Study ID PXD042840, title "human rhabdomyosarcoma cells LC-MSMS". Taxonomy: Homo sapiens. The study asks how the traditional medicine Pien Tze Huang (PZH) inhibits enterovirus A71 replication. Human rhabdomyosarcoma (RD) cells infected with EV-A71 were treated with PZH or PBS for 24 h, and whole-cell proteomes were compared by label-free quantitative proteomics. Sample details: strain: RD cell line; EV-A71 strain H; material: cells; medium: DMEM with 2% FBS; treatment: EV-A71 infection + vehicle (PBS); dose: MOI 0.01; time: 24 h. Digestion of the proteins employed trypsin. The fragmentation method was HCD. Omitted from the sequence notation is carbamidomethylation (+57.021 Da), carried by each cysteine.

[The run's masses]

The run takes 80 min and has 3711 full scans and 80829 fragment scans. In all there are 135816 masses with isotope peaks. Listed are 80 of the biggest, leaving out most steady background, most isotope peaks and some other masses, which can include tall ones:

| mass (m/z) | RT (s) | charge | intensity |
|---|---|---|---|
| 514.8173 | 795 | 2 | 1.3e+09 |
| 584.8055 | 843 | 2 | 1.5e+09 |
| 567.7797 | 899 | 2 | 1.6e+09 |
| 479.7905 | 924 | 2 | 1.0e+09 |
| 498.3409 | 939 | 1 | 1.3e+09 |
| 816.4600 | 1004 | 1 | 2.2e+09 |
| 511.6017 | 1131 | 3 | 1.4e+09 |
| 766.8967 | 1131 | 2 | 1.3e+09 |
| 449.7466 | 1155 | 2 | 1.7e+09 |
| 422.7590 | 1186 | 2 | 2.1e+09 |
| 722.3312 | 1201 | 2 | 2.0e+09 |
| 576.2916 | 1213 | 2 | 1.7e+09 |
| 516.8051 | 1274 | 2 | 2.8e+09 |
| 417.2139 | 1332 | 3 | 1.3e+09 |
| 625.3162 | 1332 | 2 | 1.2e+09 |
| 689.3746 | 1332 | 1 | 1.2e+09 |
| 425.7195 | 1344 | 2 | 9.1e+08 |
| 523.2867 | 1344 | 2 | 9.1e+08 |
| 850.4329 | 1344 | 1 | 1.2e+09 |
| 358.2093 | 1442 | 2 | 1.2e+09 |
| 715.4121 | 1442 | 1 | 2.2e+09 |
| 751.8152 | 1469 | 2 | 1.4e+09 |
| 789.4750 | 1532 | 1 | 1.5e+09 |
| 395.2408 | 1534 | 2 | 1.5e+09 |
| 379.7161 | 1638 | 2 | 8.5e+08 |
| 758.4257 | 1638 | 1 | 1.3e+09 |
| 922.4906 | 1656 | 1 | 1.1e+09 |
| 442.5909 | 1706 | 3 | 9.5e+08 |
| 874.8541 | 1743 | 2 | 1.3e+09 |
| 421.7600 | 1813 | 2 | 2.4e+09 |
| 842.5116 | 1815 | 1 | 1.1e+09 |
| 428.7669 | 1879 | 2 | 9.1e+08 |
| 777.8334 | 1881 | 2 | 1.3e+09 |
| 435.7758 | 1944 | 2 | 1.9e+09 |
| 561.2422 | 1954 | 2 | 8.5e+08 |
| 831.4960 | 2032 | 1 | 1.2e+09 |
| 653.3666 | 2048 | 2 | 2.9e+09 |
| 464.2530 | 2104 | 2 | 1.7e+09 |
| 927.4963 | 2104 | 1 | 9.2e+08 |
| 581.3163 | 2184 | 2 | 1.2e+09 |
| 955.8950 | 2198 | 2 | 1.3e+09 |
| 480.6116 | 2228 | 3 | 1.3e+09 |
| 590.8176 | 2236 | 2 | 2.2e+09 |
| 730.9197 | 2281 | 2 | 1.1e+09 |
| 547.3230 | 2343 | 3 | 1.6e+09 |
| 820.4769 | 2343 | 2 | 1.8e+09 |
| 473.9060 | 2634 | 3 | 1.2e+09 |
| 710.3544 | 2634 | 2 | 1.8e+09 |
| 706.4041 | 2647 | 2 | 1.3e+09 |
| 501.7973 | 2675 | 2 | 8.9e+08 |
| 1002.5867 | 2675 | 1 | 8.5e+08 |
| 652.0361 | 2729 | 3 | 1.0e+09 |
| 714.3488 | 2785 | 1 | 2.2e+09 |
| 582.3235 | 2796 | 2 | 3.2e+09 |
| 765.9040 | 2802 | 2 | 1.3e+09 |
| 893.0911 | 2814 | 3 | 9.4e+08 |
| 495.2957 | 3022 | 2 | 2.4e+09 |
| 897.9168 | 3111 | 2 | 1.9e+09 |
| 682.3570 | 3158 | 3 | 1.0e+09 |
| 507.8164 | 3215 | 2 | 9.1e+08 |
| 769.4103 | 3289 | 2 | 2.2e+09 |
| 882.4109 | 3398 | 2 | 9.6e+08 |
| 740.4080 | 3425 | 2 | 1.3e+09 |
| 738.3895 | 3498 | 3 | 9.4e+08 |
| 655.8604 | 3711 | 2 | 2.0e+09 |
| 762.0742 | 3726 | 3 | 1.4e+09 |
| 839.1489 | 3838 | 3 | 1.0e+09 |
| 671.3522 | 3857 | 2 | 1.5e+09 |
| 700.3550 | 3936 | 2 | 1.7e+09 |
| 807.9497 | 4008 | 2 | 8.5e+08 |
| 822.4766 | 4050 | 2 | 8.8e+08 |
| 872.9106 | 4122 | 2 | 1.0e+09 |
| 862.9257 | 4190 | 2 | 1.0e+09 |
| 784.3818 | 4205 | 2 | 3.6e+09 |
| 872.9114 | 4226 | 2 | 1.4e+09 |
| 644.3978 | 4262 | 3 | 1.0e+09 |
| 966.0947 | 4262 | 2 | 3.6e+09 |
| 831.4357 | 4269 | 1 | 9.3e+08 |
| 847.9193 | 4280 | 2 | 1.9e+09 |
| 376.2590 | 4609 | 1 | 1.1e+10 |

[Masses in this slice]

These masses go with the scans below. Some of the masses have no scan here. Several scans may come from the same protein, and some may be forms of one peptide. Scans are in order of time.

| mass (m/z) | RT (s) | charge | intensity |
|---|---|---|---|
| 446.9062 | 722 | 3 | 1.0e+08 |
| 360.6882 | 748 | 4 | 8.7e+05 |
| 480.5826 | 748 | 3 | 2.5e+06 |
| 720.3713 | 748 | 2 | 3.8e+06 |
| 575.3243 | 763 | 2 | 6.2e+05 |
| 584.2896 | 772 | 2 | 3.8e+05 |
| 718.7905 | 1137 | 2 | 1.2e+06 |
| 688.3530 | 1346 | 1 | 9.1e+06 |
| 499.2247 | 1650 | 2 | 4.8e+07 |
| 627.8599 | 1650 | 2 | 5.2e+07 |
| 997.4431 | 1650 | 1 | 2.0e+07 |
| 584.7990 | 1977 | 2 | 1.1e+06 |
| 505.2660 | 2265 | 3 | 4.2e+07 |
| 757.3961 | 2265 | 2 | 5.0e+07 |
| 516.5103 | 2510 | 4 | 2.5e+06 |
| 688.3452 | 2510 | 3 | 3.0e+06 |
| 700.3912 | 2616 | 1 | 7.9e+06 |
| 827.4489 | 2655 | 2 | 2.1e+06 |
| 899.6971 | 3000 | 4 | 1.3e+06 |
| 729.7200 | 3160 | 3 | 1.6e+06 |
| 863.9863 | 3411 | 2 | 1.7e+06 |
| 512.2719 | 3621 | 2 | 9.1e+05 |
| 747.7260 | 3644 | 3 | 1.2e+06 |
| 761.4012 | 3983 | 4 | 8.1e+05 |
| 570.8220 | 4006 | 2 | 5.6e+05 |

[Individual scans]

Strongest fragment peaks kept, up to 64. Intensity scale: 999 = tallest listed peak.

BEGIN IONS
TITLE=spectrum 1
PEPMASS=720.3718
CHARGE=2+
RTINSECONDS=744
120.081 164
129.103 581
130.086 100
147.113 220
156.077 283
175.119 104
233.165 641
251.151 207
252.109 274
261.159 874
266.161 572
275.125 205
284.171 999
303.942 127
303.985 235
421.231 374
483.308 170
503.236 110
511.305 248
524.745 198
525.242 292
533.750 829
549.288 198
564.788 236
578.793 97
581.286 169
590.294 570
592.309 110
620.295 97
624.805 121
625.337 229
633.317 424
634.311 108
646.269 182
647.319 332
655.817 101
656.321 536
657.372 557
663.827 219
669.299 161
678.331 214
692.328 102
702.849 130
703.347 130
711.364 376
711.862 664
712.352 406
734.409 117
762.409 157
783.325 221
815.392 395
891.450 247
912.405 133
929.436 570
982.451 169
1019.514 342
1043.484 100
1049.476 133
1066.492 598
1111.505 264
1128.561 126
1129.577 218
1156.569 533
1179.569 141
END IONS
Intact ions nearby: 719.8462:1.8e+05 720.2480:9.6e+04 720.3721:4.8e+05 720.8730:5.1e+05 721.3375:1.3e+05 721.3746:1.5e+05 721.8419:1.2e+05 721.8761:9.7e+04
Annotated peaks: 147.113 [y1 +K]; 284.171 [y2 +H]; 421.231 [y3 +H]; 549.288 [y4 +Q]; 678.331 [y5 +E]; 815.392 [y6 +H]; 929.436 [y7 +N]; 1066.492 [y8 +H]; 533.750 [y8^2]; 1179.569 [y9 +I]; 590.294 [y9^2]; 663.827 [y10^2 +F]; 261.159 [b2 +LF]; 511.305 [b4 +IH]; 625.337 [b5 +N]; 762.409 [b6 +H]; 891.450 [b7 +E]; 1019.514 [b8 +Q]; 1156.569 [b9 +H]; 578.793 [b9^2]; 647.319 [b10^2 +H]; 129.103 [y1-H2O]; 130.086 [y1-NH3]; 266.161 [y2-H2O]; 912.405 [y7-NH3]; 1049.476 [y8-NH3]; 524.745 [y8-H2O^2]; 525.242 [y8-NH3^2]; 581.286 [y9-H2O^2]; 233.165 [a2]; 483.308 [a4]; 734.409 [a6]; 711.364 [prec-H2O^2]; 711.862 [prec-NH3^2]; 251.151 [int(IH)]; 252.109 [int(HN)]; 275.125 [int(HH)]; 120.081 [imm. F]
Best match: LFIHNHEQHHK 0.99
From: Procollagen-lysine,2-oxoglutarate 5-dioxygenase 1 (PLOD1, Q02809)

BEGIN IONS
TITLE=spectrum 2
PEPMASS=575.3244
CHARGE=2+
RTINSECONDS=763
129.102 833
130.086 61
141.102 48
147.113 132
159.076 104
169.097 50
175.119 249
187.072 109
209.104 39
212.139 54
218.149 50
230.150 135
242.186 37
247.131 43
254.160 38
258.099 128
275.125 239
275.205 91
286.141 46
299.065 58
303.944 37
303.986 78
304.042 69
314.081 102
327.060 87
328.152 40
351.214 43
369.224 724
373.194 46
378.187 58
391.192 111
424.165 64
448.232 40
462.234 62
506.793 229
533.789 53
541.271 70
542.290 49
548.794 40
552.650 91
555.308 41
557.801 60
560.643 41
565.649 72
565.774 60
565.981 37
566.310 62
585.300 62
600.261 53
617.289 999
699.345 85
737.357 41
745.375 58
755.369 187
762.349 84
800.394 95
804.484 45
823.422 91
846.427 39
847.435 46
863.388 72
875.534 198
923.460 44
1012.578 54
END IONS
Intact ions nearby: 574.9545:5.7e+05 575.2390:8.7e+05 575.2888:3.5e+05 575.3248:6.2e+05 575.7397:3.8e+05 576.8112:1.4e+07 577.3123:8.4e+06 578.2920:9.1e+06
Annotated peaks: 147.113 [y1 +K]; 275.205 [y2 +K]; 804.484 [y7]; 1012.578 [y9 +HA]; 506.793 [y9^2]; 275.125 [b2 +HH]; 762.349 [b7]; 129.102 [y1-H2O]; 130.086 [y1-NH3]; 328.152 [b3-H2O]; 247.131 [a2]
Best match: HHASISELKK 0.99
From: Protein 4.1 (EPB41, P11171)

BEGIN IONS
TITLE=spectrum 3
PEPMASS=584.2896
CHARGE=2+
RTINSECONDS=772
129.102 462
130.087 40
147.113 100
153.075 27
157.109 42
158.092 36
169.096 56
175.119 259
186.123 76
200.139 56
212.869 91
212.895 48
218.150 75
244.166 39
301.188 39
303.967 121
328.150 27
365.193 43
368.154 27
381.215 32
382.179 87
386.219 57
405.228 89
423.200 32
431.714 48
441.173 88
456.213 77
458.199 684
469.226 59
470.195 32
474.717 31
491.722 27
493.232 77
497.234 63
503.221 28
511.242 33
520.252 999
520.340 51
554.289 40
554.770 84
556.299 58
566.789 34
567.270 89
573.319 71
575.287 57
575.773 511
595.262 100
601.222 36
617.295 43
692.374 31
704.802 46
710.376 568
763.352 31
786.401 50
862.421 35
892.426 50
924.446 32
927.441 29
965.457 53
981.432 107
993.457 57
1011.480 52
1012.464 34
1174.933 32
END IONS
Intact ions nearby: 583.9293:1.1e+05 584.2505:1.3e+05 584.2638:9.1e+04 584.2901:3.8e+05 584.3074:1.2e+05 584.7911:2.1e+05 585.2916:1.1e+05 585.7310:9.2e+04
Annotated peaks: 175.119 [y1 +R]; 405.228 [y3 +VM]; 573.319 [y5 +PA]; 710.376 [y6 +H]; 1011.480 [y9 +GED]; 458.199 [b4]; 595.262 [b5 +H]; 763.352 [b7 +PA]; 382.179 [b7^2]; 862.421 [b8 +V]; 431.714 [b8^2]; 993.457 [b9 +M]; 497.234 [b9^2]; 157.109 [y1-H2O]; 158.092 [y1-NH3]; 556.299 [y5-NH3]; 441.173 [b4-NH3]; 423.200 [b8-NH3^2]; 575.287 [prec-H2O^2]; 575.773 [prec-NH3^2]; 169.096 [int(PA)]
Best match: RGEDHPAVMR 0.99
From: HIRA-interacting protein 3 (HIRIP3, Q9BW71)

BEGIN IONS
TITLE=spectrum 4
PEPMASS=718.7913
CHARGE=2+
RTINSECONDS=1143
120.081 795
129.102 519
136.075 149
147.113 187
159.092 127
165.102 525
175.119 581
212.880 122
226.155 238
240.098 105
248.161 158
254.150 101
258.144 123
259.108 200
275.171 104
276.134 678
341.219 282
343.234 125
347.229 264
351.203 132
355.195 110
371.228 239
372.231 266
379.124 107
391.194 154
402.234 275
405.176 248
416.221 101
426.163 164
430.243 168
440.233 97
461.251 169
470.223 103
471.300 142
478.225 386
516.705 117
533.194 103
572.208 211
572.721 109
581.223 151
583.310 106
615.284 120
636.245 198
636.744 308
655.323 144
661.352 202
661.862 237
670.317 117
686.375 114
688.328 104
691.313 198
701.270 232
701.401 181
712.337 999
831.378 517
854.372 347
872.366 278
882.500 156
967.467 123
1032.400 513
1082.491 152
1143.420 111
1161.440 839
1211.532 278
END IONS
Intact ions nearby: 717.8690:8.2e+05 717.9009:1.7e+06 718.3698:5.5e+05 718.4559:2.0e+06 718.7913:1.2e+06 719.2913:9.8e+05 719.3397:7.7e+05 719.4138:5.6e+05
Annotated peaks: 175.119 [y1 +R]; 391.194 [y3 +TD]; 478.225 [y4 +S]; 615.284 [y5 +H]; 712.337 [y6 +P]; 872.366 [y7 +C]; 1032.400 [y8 +C]; 516.705 [y8^2]; 1161.440 [y9 +E]; 581.223 [y9^2]; 276.134 [b2 +FQ]; 405.176 [b3 +E]; 1143.420 [y9-H2O]; 636.245 [y10-H2O^2]; 636.744 [y10-NH3^2]; 259.108 [b2-NH3]; 120.081 [imm. F]
Best match: FQECCPHSTDR 0.99
From: Heterogeneous nuclear ribonucleoprotein K (HNRNPK, P61978)

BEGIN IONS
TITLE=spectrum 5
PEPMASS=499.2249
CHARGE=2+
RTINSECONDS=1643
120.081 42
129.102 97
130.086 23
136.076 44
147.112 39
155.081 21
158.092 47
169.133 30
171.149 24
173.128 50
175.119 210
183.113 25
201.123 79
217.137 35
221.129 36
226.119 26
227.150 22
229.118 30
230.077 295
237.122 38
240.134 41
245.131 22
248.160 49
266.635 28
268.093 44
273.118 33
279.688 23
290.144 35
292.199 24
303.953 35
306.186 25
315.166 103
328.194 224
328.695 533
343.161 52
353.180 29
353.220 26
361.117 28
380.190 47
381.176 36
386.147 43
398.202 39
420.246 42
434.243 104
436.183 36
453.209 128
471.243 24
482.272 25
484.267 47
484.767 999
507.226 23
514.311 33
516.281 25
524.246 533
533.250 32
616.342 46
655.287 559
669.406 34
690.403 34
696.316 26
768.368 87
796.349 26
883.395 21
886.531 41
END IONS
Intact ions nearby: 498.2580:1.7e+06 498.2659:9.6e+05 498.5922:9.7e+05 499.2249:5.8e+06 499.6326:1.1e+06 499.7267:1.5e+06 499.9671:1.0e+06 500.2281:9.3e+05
Annotated peaks: 175.119 [y1 +R]; 290.144 [y2 +D]; 453.209 [y3 +Y]; 524.246 [y4 +A]; 655.287 [y5 +M]; 768.368 [y6 +L]; 883.395 [y7 +D]; 230.077 [b3 +GGD]; 343.161 [b4 +L]; 158.092 [y1-NH3]; 273.118 [y2-NH3]; 436.183 [y3-NH3]; 315.166 [a4]; 136.076 [imm. Y]
Best match: GGDLMAYDR 0.99
From: Heterogeneous nuclear ribonucleoprotein K (HNRNPK, P61978)

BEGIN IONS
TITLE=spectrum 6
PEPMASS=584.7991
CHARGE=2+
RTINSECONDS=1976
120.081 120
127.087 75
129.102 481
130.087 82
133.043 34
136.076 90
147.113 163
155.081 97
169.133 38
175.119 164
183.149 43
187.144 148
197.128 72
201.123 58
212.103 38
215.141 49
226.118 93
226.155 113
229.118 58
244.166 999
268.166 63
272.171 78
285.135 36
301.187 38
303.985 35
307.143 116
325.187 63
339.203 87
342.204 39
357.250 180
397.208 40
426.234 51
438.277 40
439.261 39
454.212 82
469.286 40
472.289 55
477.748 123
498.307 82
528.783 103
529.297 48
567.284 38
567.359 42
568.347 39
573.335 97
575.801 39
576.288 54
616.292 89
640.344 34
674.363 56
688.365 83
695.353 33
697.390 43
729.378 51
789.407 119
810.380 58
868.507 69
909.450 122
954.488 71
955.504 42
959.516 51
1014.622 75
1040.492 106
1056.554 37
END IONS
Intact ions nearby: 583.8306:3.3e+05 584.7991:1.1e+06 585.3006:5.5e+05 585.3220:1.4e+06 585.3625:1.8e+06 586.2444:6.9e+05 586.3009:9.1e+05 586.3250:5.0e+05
Annotated peaks: 147.113 [y1 +K]; 307.143 [y2 +C]; 454.212 [y3 +F]; 695.353 [y5 +QL]; 810.380 [y6 +D]; 909.450 [y7 +V]; 1040.492 [y8 +M]; 129.102 [y1-H2O]; 130.087 [y1-NH3]; 576.288 [prec-NH3^2]; 120.081 [imm. F]; 133.043 [imm. C(cam)]
Best match: KMVDQLFCK 0.99
From: General transcription factor II-I (GTF2I, P78347)

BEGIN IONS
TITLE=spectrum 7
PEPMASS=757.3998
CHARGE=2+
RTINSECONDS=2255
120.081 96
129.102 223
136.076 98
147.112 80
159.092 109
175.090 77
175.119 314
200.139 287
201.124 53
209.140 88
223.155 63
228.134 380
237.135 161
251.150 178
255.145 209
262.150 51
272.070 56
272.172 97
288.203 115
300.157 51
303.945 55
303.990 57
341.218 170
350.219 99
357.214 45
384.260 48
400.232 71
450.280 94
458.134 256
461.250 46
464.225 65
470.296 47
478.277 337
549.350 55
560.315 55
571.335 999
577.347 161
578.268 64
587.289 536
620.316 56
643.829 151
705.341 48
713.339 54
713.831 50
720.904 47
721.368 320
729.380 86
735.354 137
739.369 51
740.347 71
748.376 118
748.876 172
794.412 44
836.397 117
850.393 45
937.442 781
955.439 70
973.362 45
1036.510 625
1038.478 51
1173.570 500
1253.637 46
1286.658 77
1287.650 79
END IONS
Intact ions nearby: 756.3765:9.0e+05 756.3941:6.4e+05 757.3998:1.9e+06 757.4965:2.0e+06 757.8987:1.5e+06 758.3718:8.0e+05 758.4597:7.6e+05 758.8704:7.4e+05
Annotated peaks: 175.119 [y1 +R]; 464.225 [y4 +GMT]; 620.316 [y6 +GV]; 721.368 [y7 +T]; 836.397 [y8 +D]; 937.442 [y9 +T]; 1036.510 [y10 +V]; 1173.570 [y11 +H]; 587.289 [y11^2]; 1286.658 [y12 +L]; 643.829 [y12^2]; 228.134 [b2 +NL]; 341.218 [b3 +L]; 478.277 [b4 +H]; 577.347 [b5 +V]; 461.250 [b4-NH3]; 560.315 [b5-NH3]; 200.139 [a2]; 450.280 [a4]; 549.350 [a5]; 748.876 [prec-NH3^2]; 201.124 [int(VT)]; 209.140 [int(HV-CO)]; 223.155 [int(LH-CO)]; 237.135 [int(HV)]; 251.150 [int(LH)]; 350.219 [int(LHV)]; 1287.650 [y12 13C]
Best match: NLLHVTDTGVGMTR 0.90
From: Endoplasmin (HSP90B1, P14625)

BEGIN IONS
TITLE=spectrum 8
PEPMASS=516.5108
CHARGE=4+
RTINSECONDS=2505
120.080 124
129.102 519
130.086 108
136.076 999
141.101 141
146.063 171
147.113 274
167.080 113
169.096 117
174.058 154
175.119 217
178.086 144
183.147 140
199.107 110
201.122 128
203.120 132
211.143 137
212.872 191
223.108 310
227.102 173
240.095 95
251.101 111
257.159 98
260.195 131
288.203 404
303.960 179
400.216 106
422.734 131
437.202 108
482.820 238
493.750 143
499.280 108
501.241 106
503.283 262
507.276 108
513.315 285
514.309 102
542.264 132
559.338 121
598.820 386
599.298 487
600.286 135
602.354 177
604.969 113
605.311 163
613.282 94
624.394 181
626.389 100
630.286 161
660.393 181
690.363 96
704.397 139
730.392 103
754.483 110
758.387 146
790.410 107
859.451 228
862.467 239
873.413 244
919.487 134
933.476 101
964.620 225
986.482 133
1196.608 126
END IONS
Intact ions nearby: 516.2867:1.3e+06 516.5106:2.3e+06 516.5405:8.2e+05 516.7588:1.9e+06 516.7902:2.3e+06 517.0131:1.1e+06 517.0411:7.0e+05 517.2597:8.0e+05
Annotated peaks: 175.119 [y1 +R]; 501.241 [y3 +YY]; 630.286 [y4 +E]; 758.387 [y5 +K]; 873.413 [y6 +D]; 437.202 [y6^2]; 986.482 [y7 +I]; 493.750 [y7^2]; 1196.608 [y9 +PL]; 598.820 [y9^2]; 604.969 [y14^3]; 251.101 [b2 +YS]; 223.108 [a2]; 120.080 [imm. F]; 136.076 [imm. Y]
Best match: YSPEFKDPLIDKEYYR 0.99
From: Small ribosomal subunit protein uS7m (MRPS7, Q9Y2R9)

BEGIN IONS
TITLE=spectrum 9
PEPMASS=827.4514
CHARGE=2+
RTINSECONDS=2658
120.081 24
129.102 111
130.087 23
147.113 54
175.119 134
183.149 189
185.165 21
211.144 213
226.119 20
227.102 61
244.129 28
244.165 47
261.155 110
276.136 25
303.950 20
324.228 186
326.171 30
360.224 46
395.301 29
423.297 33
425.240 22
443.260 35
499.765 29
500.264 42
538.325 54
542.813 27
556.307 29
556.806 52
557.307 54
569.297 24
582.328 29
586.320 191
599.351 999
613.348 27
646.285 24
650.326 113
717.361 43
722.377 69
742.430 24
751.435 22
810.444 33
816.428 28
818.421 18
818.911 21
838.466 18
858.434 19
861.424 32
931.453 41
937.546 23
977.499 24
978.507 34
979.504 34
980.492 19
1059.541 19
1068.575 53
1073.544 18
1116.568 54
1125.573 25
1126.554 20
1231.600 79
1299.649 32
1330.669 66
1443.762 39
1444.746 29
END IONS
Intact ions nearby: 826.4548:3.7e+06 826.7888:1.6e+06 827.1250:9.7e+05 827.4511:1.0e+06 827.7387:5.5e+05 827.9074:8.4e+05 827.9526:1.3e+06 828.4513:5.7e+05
Annotated peaks: 147.113 [y1 +K]; 261.155 [y2 +N]; 360.224 [y3 +V]; 586.320 [y5 +PE]; 717.361 [y6 +M]; 816.428 [y7 +V]; 931.453 [y8 +D]; 1059.541 [y9 +K]; 1116.568 [y10 +G]; 1231.600 [y11 +D]; 1330.669 [y12 +V]; 1443.762 [y13 +L]; 722.377 [y13^2]; 211.144 [b2 +PI]; 324.228 [b3 +L]; 423.297 [b4 +V]; 538.325 [b5 +D]; 838.466 [b8 +GKD]; 1068.575 [b10 +VM]; 129.102 [y1-H2O]; 130.087 [y1-NH3]; 244.129 [y2-NH3]; 569.297 [y5-NH3]; 183.149 [a2]; 395.301 [a4]; 227.102 [int(PE)]; 326.171 [int(PEV)]
Best match: PILVDGKDVMPEVNK 0.99
From: Glucose-6-phosphate isomerase (GPI, P06744)

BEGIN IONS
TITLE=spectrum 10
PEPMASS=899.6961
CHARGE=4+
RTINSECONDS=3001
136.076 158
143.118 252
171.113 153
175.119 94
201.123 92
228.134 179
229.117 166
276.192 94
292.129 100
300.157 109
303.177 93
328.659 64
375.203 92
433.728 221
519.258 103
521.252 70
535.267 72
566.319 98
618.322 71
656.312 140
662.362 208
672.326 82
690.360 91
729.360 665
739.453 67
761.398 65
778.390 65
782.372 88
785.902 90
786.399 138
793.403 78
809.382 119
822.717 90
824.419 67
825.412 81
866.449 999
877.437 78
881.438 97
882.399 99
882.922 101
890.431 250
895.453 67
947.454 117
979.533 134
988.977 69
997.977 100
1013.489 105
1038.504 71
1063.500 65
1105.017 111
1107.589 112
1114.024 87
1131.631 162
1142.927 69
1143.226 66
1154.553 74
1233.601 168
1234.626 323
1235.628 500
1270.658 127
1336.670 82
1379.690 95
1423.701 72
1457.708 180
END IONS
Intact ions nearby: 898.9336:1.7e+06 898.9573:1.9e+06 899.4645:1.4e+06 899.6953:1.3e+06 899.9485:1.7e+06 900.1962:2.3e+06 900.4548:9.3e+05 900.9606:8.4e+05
Annotated peaks: 175.119 [y1 +R]; 303.177 [y2 +Q]; 519.258 [y4 +SE]; 656.312 [y5 +H]; 328.659 [y5^2]; 866.449 [y7 +PI]; 433.728 [y7^2]; 979.533 [y8 +I]; 1107.589 [y9 +Q]; 1270.658 [y10 +Y]; 1038.504 [y17^2]; 171.113 [b2 +GI]; 300.157 [b3 +E]; 739.453 [b7]; 1131.631 [b11]; 566.319 [b11^2]; 825.412 [b15^2]; 882.922 [b16^2 +D]; 947.454 [b17^2 +E]; 997.977 [b18^2 +T]; 1063.500 [b19^2 +M]; 1114.024 [b20^2 +T]; 988.977 [b18-H2O^2]; 1105.017 [b20-H2O^2]; 1154.553 [b21-H2O^2]; 143.118 [a2]; 201.123 [int(TV)]; 292.129 [int(YQ)]; 136.076 [imm. Y]
Best match: GIELAVRPHSAPEYEDETMTVYQIPIHSEQR 0.99
From: Zinc phosphodiesterase ELAC protein 2 (ELAC2, Q9BQ52)

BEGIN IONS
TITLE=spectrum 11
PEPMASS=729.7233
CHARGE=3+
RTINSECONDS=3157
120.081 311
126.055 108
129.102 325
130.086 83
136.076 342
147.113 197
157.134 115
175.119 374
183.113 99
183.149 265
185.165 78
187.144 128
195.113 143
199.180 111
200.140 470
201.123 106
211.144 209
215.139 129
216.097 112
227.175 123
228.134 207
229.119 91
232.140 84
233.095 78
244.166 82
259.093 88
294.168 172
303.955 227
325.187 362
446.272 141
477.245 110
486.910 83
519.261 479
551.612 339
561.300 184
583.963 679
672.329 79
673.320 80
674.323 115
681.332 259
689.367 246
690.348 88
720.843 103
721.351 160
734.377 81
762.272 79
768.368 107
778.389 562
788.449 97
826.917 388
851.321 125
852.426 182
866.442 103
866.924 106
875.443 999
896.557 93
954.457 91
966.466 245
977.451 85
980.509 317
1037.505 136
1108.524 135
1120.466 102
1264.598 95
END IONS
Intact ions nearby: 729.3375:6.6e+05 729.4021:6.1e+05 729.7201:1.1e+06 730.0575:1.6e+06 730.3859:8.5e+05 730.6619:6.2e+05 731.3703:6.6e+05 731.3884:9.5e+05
Annotated peaks: 175.119 [y1 +R]; 768.368 [y6]; 681.332 [y12^2]; 778.389 [y14^2 +PP]; 826.917 [y15^2 +P]; 875.443 [y16^2 +P]; 980.509 [y18^2 +PL]; 228.134 [b2 +NL]; 325.187 [b3 +P]; 672.329 [y12-H2O^2]; 721.351 [y13-NH3^2]; 866.442 [y16-H2O^2]; 866.924 [y16-NH3^2]; 200.140 [a2]; 183.149 [int(LP-CO)]; 195.113 [int(PP)]; 201.123 [int(DL-CO)]; 211.144 [int(LP)]; 229.119 [int(DL)]; 136.076 [imm. Y]
Best match: NLPLPPPPPPR[Methyl]GGDLMAYDR 0.35; or none of these 0.65
From: Heterogeneous nuclear ribonucleoprotein K (HNRNPK, P61978), if the peptide is right

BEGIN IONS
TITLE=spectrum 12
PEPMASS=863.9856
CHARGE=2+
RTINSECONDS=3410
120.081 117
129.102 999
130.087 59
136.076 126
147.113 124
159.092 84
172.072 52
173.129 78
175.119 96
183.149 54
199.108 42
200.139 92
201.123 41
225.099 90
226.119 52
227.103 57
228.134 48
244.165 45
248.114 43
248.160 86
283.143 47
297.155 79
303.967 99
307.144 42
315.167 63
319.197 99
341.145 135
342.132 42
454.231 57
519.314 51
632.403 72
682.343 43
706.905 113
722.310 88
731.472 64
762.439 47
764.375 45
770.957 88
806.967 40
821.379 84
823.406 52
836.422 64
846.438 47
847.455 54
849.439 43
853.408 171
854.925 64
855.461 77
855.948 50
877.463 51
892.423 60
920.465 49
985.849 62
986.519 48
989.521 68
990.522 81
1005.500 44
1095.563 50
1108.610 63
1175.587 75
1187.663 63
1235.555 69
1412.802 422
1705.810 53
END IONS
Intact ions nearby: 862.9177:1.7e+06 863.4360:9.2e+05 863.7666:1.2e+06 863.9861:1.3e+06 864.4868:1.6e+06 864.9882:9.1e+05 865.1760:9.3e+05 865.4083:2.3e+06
Annotated peaks: 147.113 [y1 +K]; 248.160 [y2 +T]; 319.197 [y3 +A]; 519.314 [y5 +TV]; 632.403 [y6 +L]; 731.472 [y7 +V]; 1412.802 [y13]; 706.905 [y13^2]; 770.957 [y14^2 +K]; 315.167 [b3 +DAK]; 1095.563 [b10]; 129.102 [y1-H2O]; 130.087 [y1-NH3]; 762.439 [y14-NH3^2]; 297.155 [b3-H2O]; 855.461 [prec-NH3^2]; 342.132 [int(PED)]; 682.343 [int(PEDNLL)]
Best match: DAKPEDNLLVLTVATK 0.99
From: Procollagen-lysine,2-oxoglutarate 5-dioxygenase 1 (PLOD1, Q02809)

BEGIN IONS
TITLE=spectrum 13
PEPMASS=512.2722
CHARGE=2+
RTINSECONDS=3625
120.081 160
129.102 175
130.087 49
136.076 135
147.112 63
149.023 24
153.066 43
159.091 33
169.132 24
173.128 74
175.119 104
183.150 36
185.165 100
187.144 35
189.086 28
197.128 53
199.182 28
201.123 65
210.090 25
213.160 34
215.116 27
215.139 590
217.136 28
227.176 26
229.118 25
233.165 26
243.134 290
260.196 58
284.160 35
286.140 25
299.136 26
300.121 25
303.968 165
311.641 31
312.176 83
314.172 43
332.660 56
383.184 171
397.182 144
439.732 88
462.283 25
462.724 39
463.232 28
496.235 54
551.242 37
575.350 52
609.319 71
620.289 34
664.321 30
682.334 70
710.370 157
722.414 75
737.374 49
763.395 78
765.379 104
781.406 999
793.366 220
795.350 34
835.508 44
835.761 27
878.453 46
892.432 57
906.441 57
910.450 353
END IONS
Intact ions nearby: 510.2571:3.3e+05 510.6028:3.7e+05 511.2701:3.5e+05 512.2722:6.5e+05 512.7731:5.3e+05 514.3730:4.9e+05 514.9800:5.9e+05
Annotated peaks: none made
Best match: none found

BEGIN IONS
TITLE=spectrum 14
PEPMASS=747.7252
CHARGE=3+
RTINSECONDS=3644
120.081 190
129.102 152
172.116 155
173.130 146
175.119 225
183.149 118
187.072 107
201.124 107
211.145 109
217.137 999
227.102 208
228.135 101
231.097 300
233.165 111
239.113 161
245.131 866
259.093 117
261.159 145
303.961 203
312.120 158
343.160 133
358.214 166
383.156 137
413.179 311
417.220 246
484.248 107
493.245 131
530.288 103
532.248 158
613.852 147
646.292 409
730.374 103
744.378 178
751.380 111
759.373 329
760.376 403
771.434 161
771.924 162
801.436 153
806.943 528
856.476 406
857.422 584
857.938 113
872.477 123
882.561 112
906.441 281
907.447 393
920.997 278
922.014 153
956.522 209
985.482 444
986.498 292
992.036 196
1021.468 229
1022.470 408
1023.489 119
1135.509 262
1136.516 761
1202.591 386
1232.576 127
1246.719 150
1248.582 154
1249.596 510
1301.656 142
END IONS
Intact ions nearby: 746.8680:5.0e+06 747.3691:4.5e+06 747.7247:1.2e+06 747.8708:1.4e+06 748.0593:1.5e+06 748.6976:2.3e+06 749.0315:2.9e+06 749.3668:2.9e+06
Annotated peaks: 175.119 [y1 +R]; 613.852 [y12^2]; 806.943 [y16^2]; 856.476 [y17^2 +V]; 920.997 [y18^2 +E]; 956.522 [y19^2 +A]; 992.036 [y20^2 +A]; 259.093 [b2 +EE]; 312.120 [b3-H2O]; 383.156 [b4-H2O]; 231.097 [a2]
Best match: EEAAEVASLDVANIISGSGRPR 0.90
From: HIRA-interacting protein 3 (HIRIP3, Q9BW71)
Probably mixed in: MLLNDFLNDQNR, 2+, precursor 746.87. Ions: 245.131 [b2]; 358.214 [b3]; 417.220 [y3]; 532.248 [y4]; 646.292 [y5]; 759.373 [y6]; 906.441 [y7]; 1021.468 [y8]; 1135.509 [y9]

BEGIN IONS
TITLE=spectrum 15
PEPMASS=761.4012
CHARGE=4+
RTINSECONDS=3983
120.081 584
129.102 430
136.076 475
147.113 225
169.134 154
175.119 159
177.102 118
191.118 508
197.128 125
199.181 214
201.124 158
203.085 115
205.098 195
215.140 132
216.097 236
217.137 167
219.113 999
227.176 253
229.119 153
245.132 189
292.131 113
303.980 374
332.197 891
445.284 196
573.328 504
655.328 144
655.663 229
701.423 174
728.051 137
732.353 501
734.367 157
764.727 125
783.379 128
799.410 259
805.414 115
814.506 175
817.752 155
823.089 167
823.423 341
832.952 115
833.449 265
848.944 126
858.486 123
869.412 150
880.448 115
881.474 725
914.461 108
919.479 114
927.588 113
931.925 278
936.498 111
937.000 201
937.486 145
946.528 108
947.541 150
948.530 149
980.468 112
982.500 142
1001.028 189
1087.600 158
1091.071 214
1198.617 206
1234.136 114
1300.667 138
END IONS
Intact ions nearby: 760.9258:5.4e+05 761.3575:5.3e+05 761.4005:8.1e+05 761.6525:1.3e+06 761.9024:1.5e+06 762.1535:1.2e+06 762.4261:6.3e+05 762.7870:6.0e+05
Annotated peaks: 147.113 [y1 +K]; 573.328 [y5]; 701.423 [y6 +K]; 814.506 [y7 +L]; 927.588 [y8 +L]; 832.952 [y15^2]; 881.474 [y16^2 +P]; 1091.071 [y19^2 +YQQ]; 1198.617 [y21^2 +SQ]; 799.410 [y21^3]; 1234.136 [y22^2 +A]; 823.089 [y22^3]; 219.113 [b2 +AF]; 332.197 [b3 +L]; 445.284 [b4 +L]; 129.102 [y1-H2O]; 936.498 [y17-H2O^2]; 937.000 [y17-NH3^2]; 1001.028 [y18-NH3^2]; 191.118 [a2]; 199.181 [int(LL-CO)]; 201.124 [int(IS)]; 203.085 [int(MA)]; 216.097 [int(SQ)]; 217.137 [int(LM-CO)]; 227.176 [int(LL)]; 245.132 [int(LM)]; 292.131 [int(QY)]; 120.081 [imm. F]; 136.076 [imm. Y]; 823.423 [y22^3 13C]
Best match: AFLLMASQYQQPHEN[Deamidated]DVAALLKPISEK 0.85; or none of these 0.15
From: Adenylyl cyclase-associated protein 2 (CAP2, P40123)

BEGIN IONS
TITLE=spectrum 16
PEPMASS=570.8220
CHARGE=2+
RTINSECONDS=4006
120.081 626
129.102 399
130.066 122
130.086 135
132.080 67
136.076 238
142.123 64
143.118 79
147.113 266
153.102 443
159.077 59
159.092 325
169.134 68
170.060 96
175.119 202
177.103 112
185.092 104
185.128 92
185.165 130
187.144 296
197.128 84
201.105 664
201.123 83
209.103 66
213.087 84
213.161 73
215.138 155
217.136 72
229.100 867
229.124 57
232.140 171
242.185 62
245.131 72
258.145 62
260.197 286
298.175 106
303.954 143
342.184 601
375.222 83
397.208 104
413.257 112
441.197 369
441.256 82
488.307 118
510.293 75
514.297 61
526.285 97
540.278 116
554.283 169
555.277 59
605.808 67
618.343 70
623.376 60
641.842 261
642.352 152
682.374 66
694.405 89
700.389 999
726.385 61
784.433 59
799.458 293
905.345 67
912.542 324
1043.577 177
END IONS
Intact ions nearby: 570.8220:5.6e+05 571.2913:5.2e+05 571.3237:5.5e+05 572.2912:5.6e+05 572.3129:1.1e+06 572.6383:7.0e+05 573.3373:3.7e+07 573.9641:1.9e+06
Annotated peaks: 147.113 [y1 +K]; 260.197 [y2 +L]; 375.222 [y3 +D]; 488.307 [y4 +L]; 700.389 [y6 +PD]; 799.458 [y7 +V]; 912.542 [y8 +I]; 1043.577 [y9 +M]; 229.100 [b2 +PM]; 342.184 [b3 +I]; 441.256 [b4 +V]; 129.102 [y1-H2O]; 130.086 [y1-NH3]; 242.185 [y2-H2O]; 682.374 [y6-H2O]; 201.105 [a2]; 413.257 [a4]; 169.134 [int(VP-CO)]; 185.092 [int(PD-CO)]; 185.165 [int(IV-CO)]; 197.128 [int(VP)]; 213.087 [int(PD)]; 213.161 [int(IV)]; 217.136 [int(MI-CO)]; 245.131 [int(MI)]; 441.197 [int(PDLD)]; 554.283 [int(PDLDL)]
Best match: PMIVPDLDLK 0.99
From: SEC23-interacting protein (SEC23IP, Q9Y6Y8)

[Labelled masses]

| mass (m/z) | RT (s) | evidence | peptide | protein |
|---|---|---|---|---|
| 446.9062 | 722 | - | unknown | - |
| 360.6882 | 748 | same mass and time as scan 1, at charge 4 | LFIHNHEQHHK | PLOD1 |
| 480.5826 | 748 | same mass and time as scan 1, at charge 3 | LFIHNHEQHHK | PLOD1 |
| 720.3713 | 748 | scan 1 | LFIHNHEQHHK | PLOD1 |
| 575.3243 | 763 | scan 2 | HHASISELKK | EPB41 |
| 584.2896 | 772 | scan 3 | RGEDHPAVMR | HIRIP3 |
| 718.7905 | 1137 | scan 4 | FQECCPHSTDR | HNRNPK |
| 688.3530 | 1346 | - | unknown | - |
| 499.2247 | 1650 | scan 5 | GGDLMAYDR | HNRNPK |
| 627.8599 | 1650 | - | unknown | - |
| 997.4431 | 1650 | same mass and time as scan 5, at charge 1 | GGDLMAYDR | HNRNPK |
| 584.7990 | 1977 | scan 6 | KMVDQLFCK | GTF2I |
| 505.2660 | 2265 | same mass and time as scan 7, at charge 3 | NLLHVTDTGVGMTR | HSP90B1 |
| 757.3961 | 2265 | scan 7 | NLLHVTDTGVGMTR | HSP90B1 |
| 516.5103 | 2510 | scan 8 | YSPEFKDPLIDKEYYR | MRPS7 |
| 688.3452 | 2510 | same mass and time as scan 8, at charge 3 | YSPEFKDPLIDKEYYR | MRPS7 |
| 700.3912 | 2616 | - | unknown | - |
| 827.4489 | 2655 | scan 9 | PILVDGKDVMPEVNK | GPI |
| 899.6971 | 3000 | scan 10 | GIELAVRPHSAPEYEDETMTVYQIPIHSEQR | ELAC2 |
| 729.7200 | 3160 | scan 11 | NLPLPPPPPPR[Methyl]GGDLMAYDR (only a guess) | HNRNPK, if the peptide is right |
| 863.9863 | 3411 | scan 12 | DAKPEDNLLVLTVATK | PLOD1 |
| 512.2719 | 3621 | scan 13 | unknown | - |
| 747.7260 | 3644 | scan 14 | EEAAEVASLDVANIISGSGRPR | HIRIP3 |
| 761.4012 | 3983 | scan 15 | AFLLMASQYQQPHEN[Deamidated]DVAALLKPISEK | CAP2 |
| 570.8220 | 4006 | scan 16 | PMIVPDLDLK | SEC23IP |

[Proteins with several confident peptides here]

- Scans 1 and 12: 2 peptides of Procollagen-lysine,2-oxoglutarate 5-dioxygenase 1 (PLOD1, Q02809). These scans cover residues 21-36 and 320-330 of its 727 residues.
- Scans 3 and 14: 2 peptides of HIRA-interacting protein 3 (HIRIP3, Q9BW71). These scans cover residues 419-428 and 485-506 of its 556 residues.
- Scans 4 and 5: 2 peptides of Heterogeneous nuclear ribonucleoprotein K (HNRNPK, P61978). These scans cover residues 181-191 and 317-325 of its 463 residues. Scan 11 may belong here too.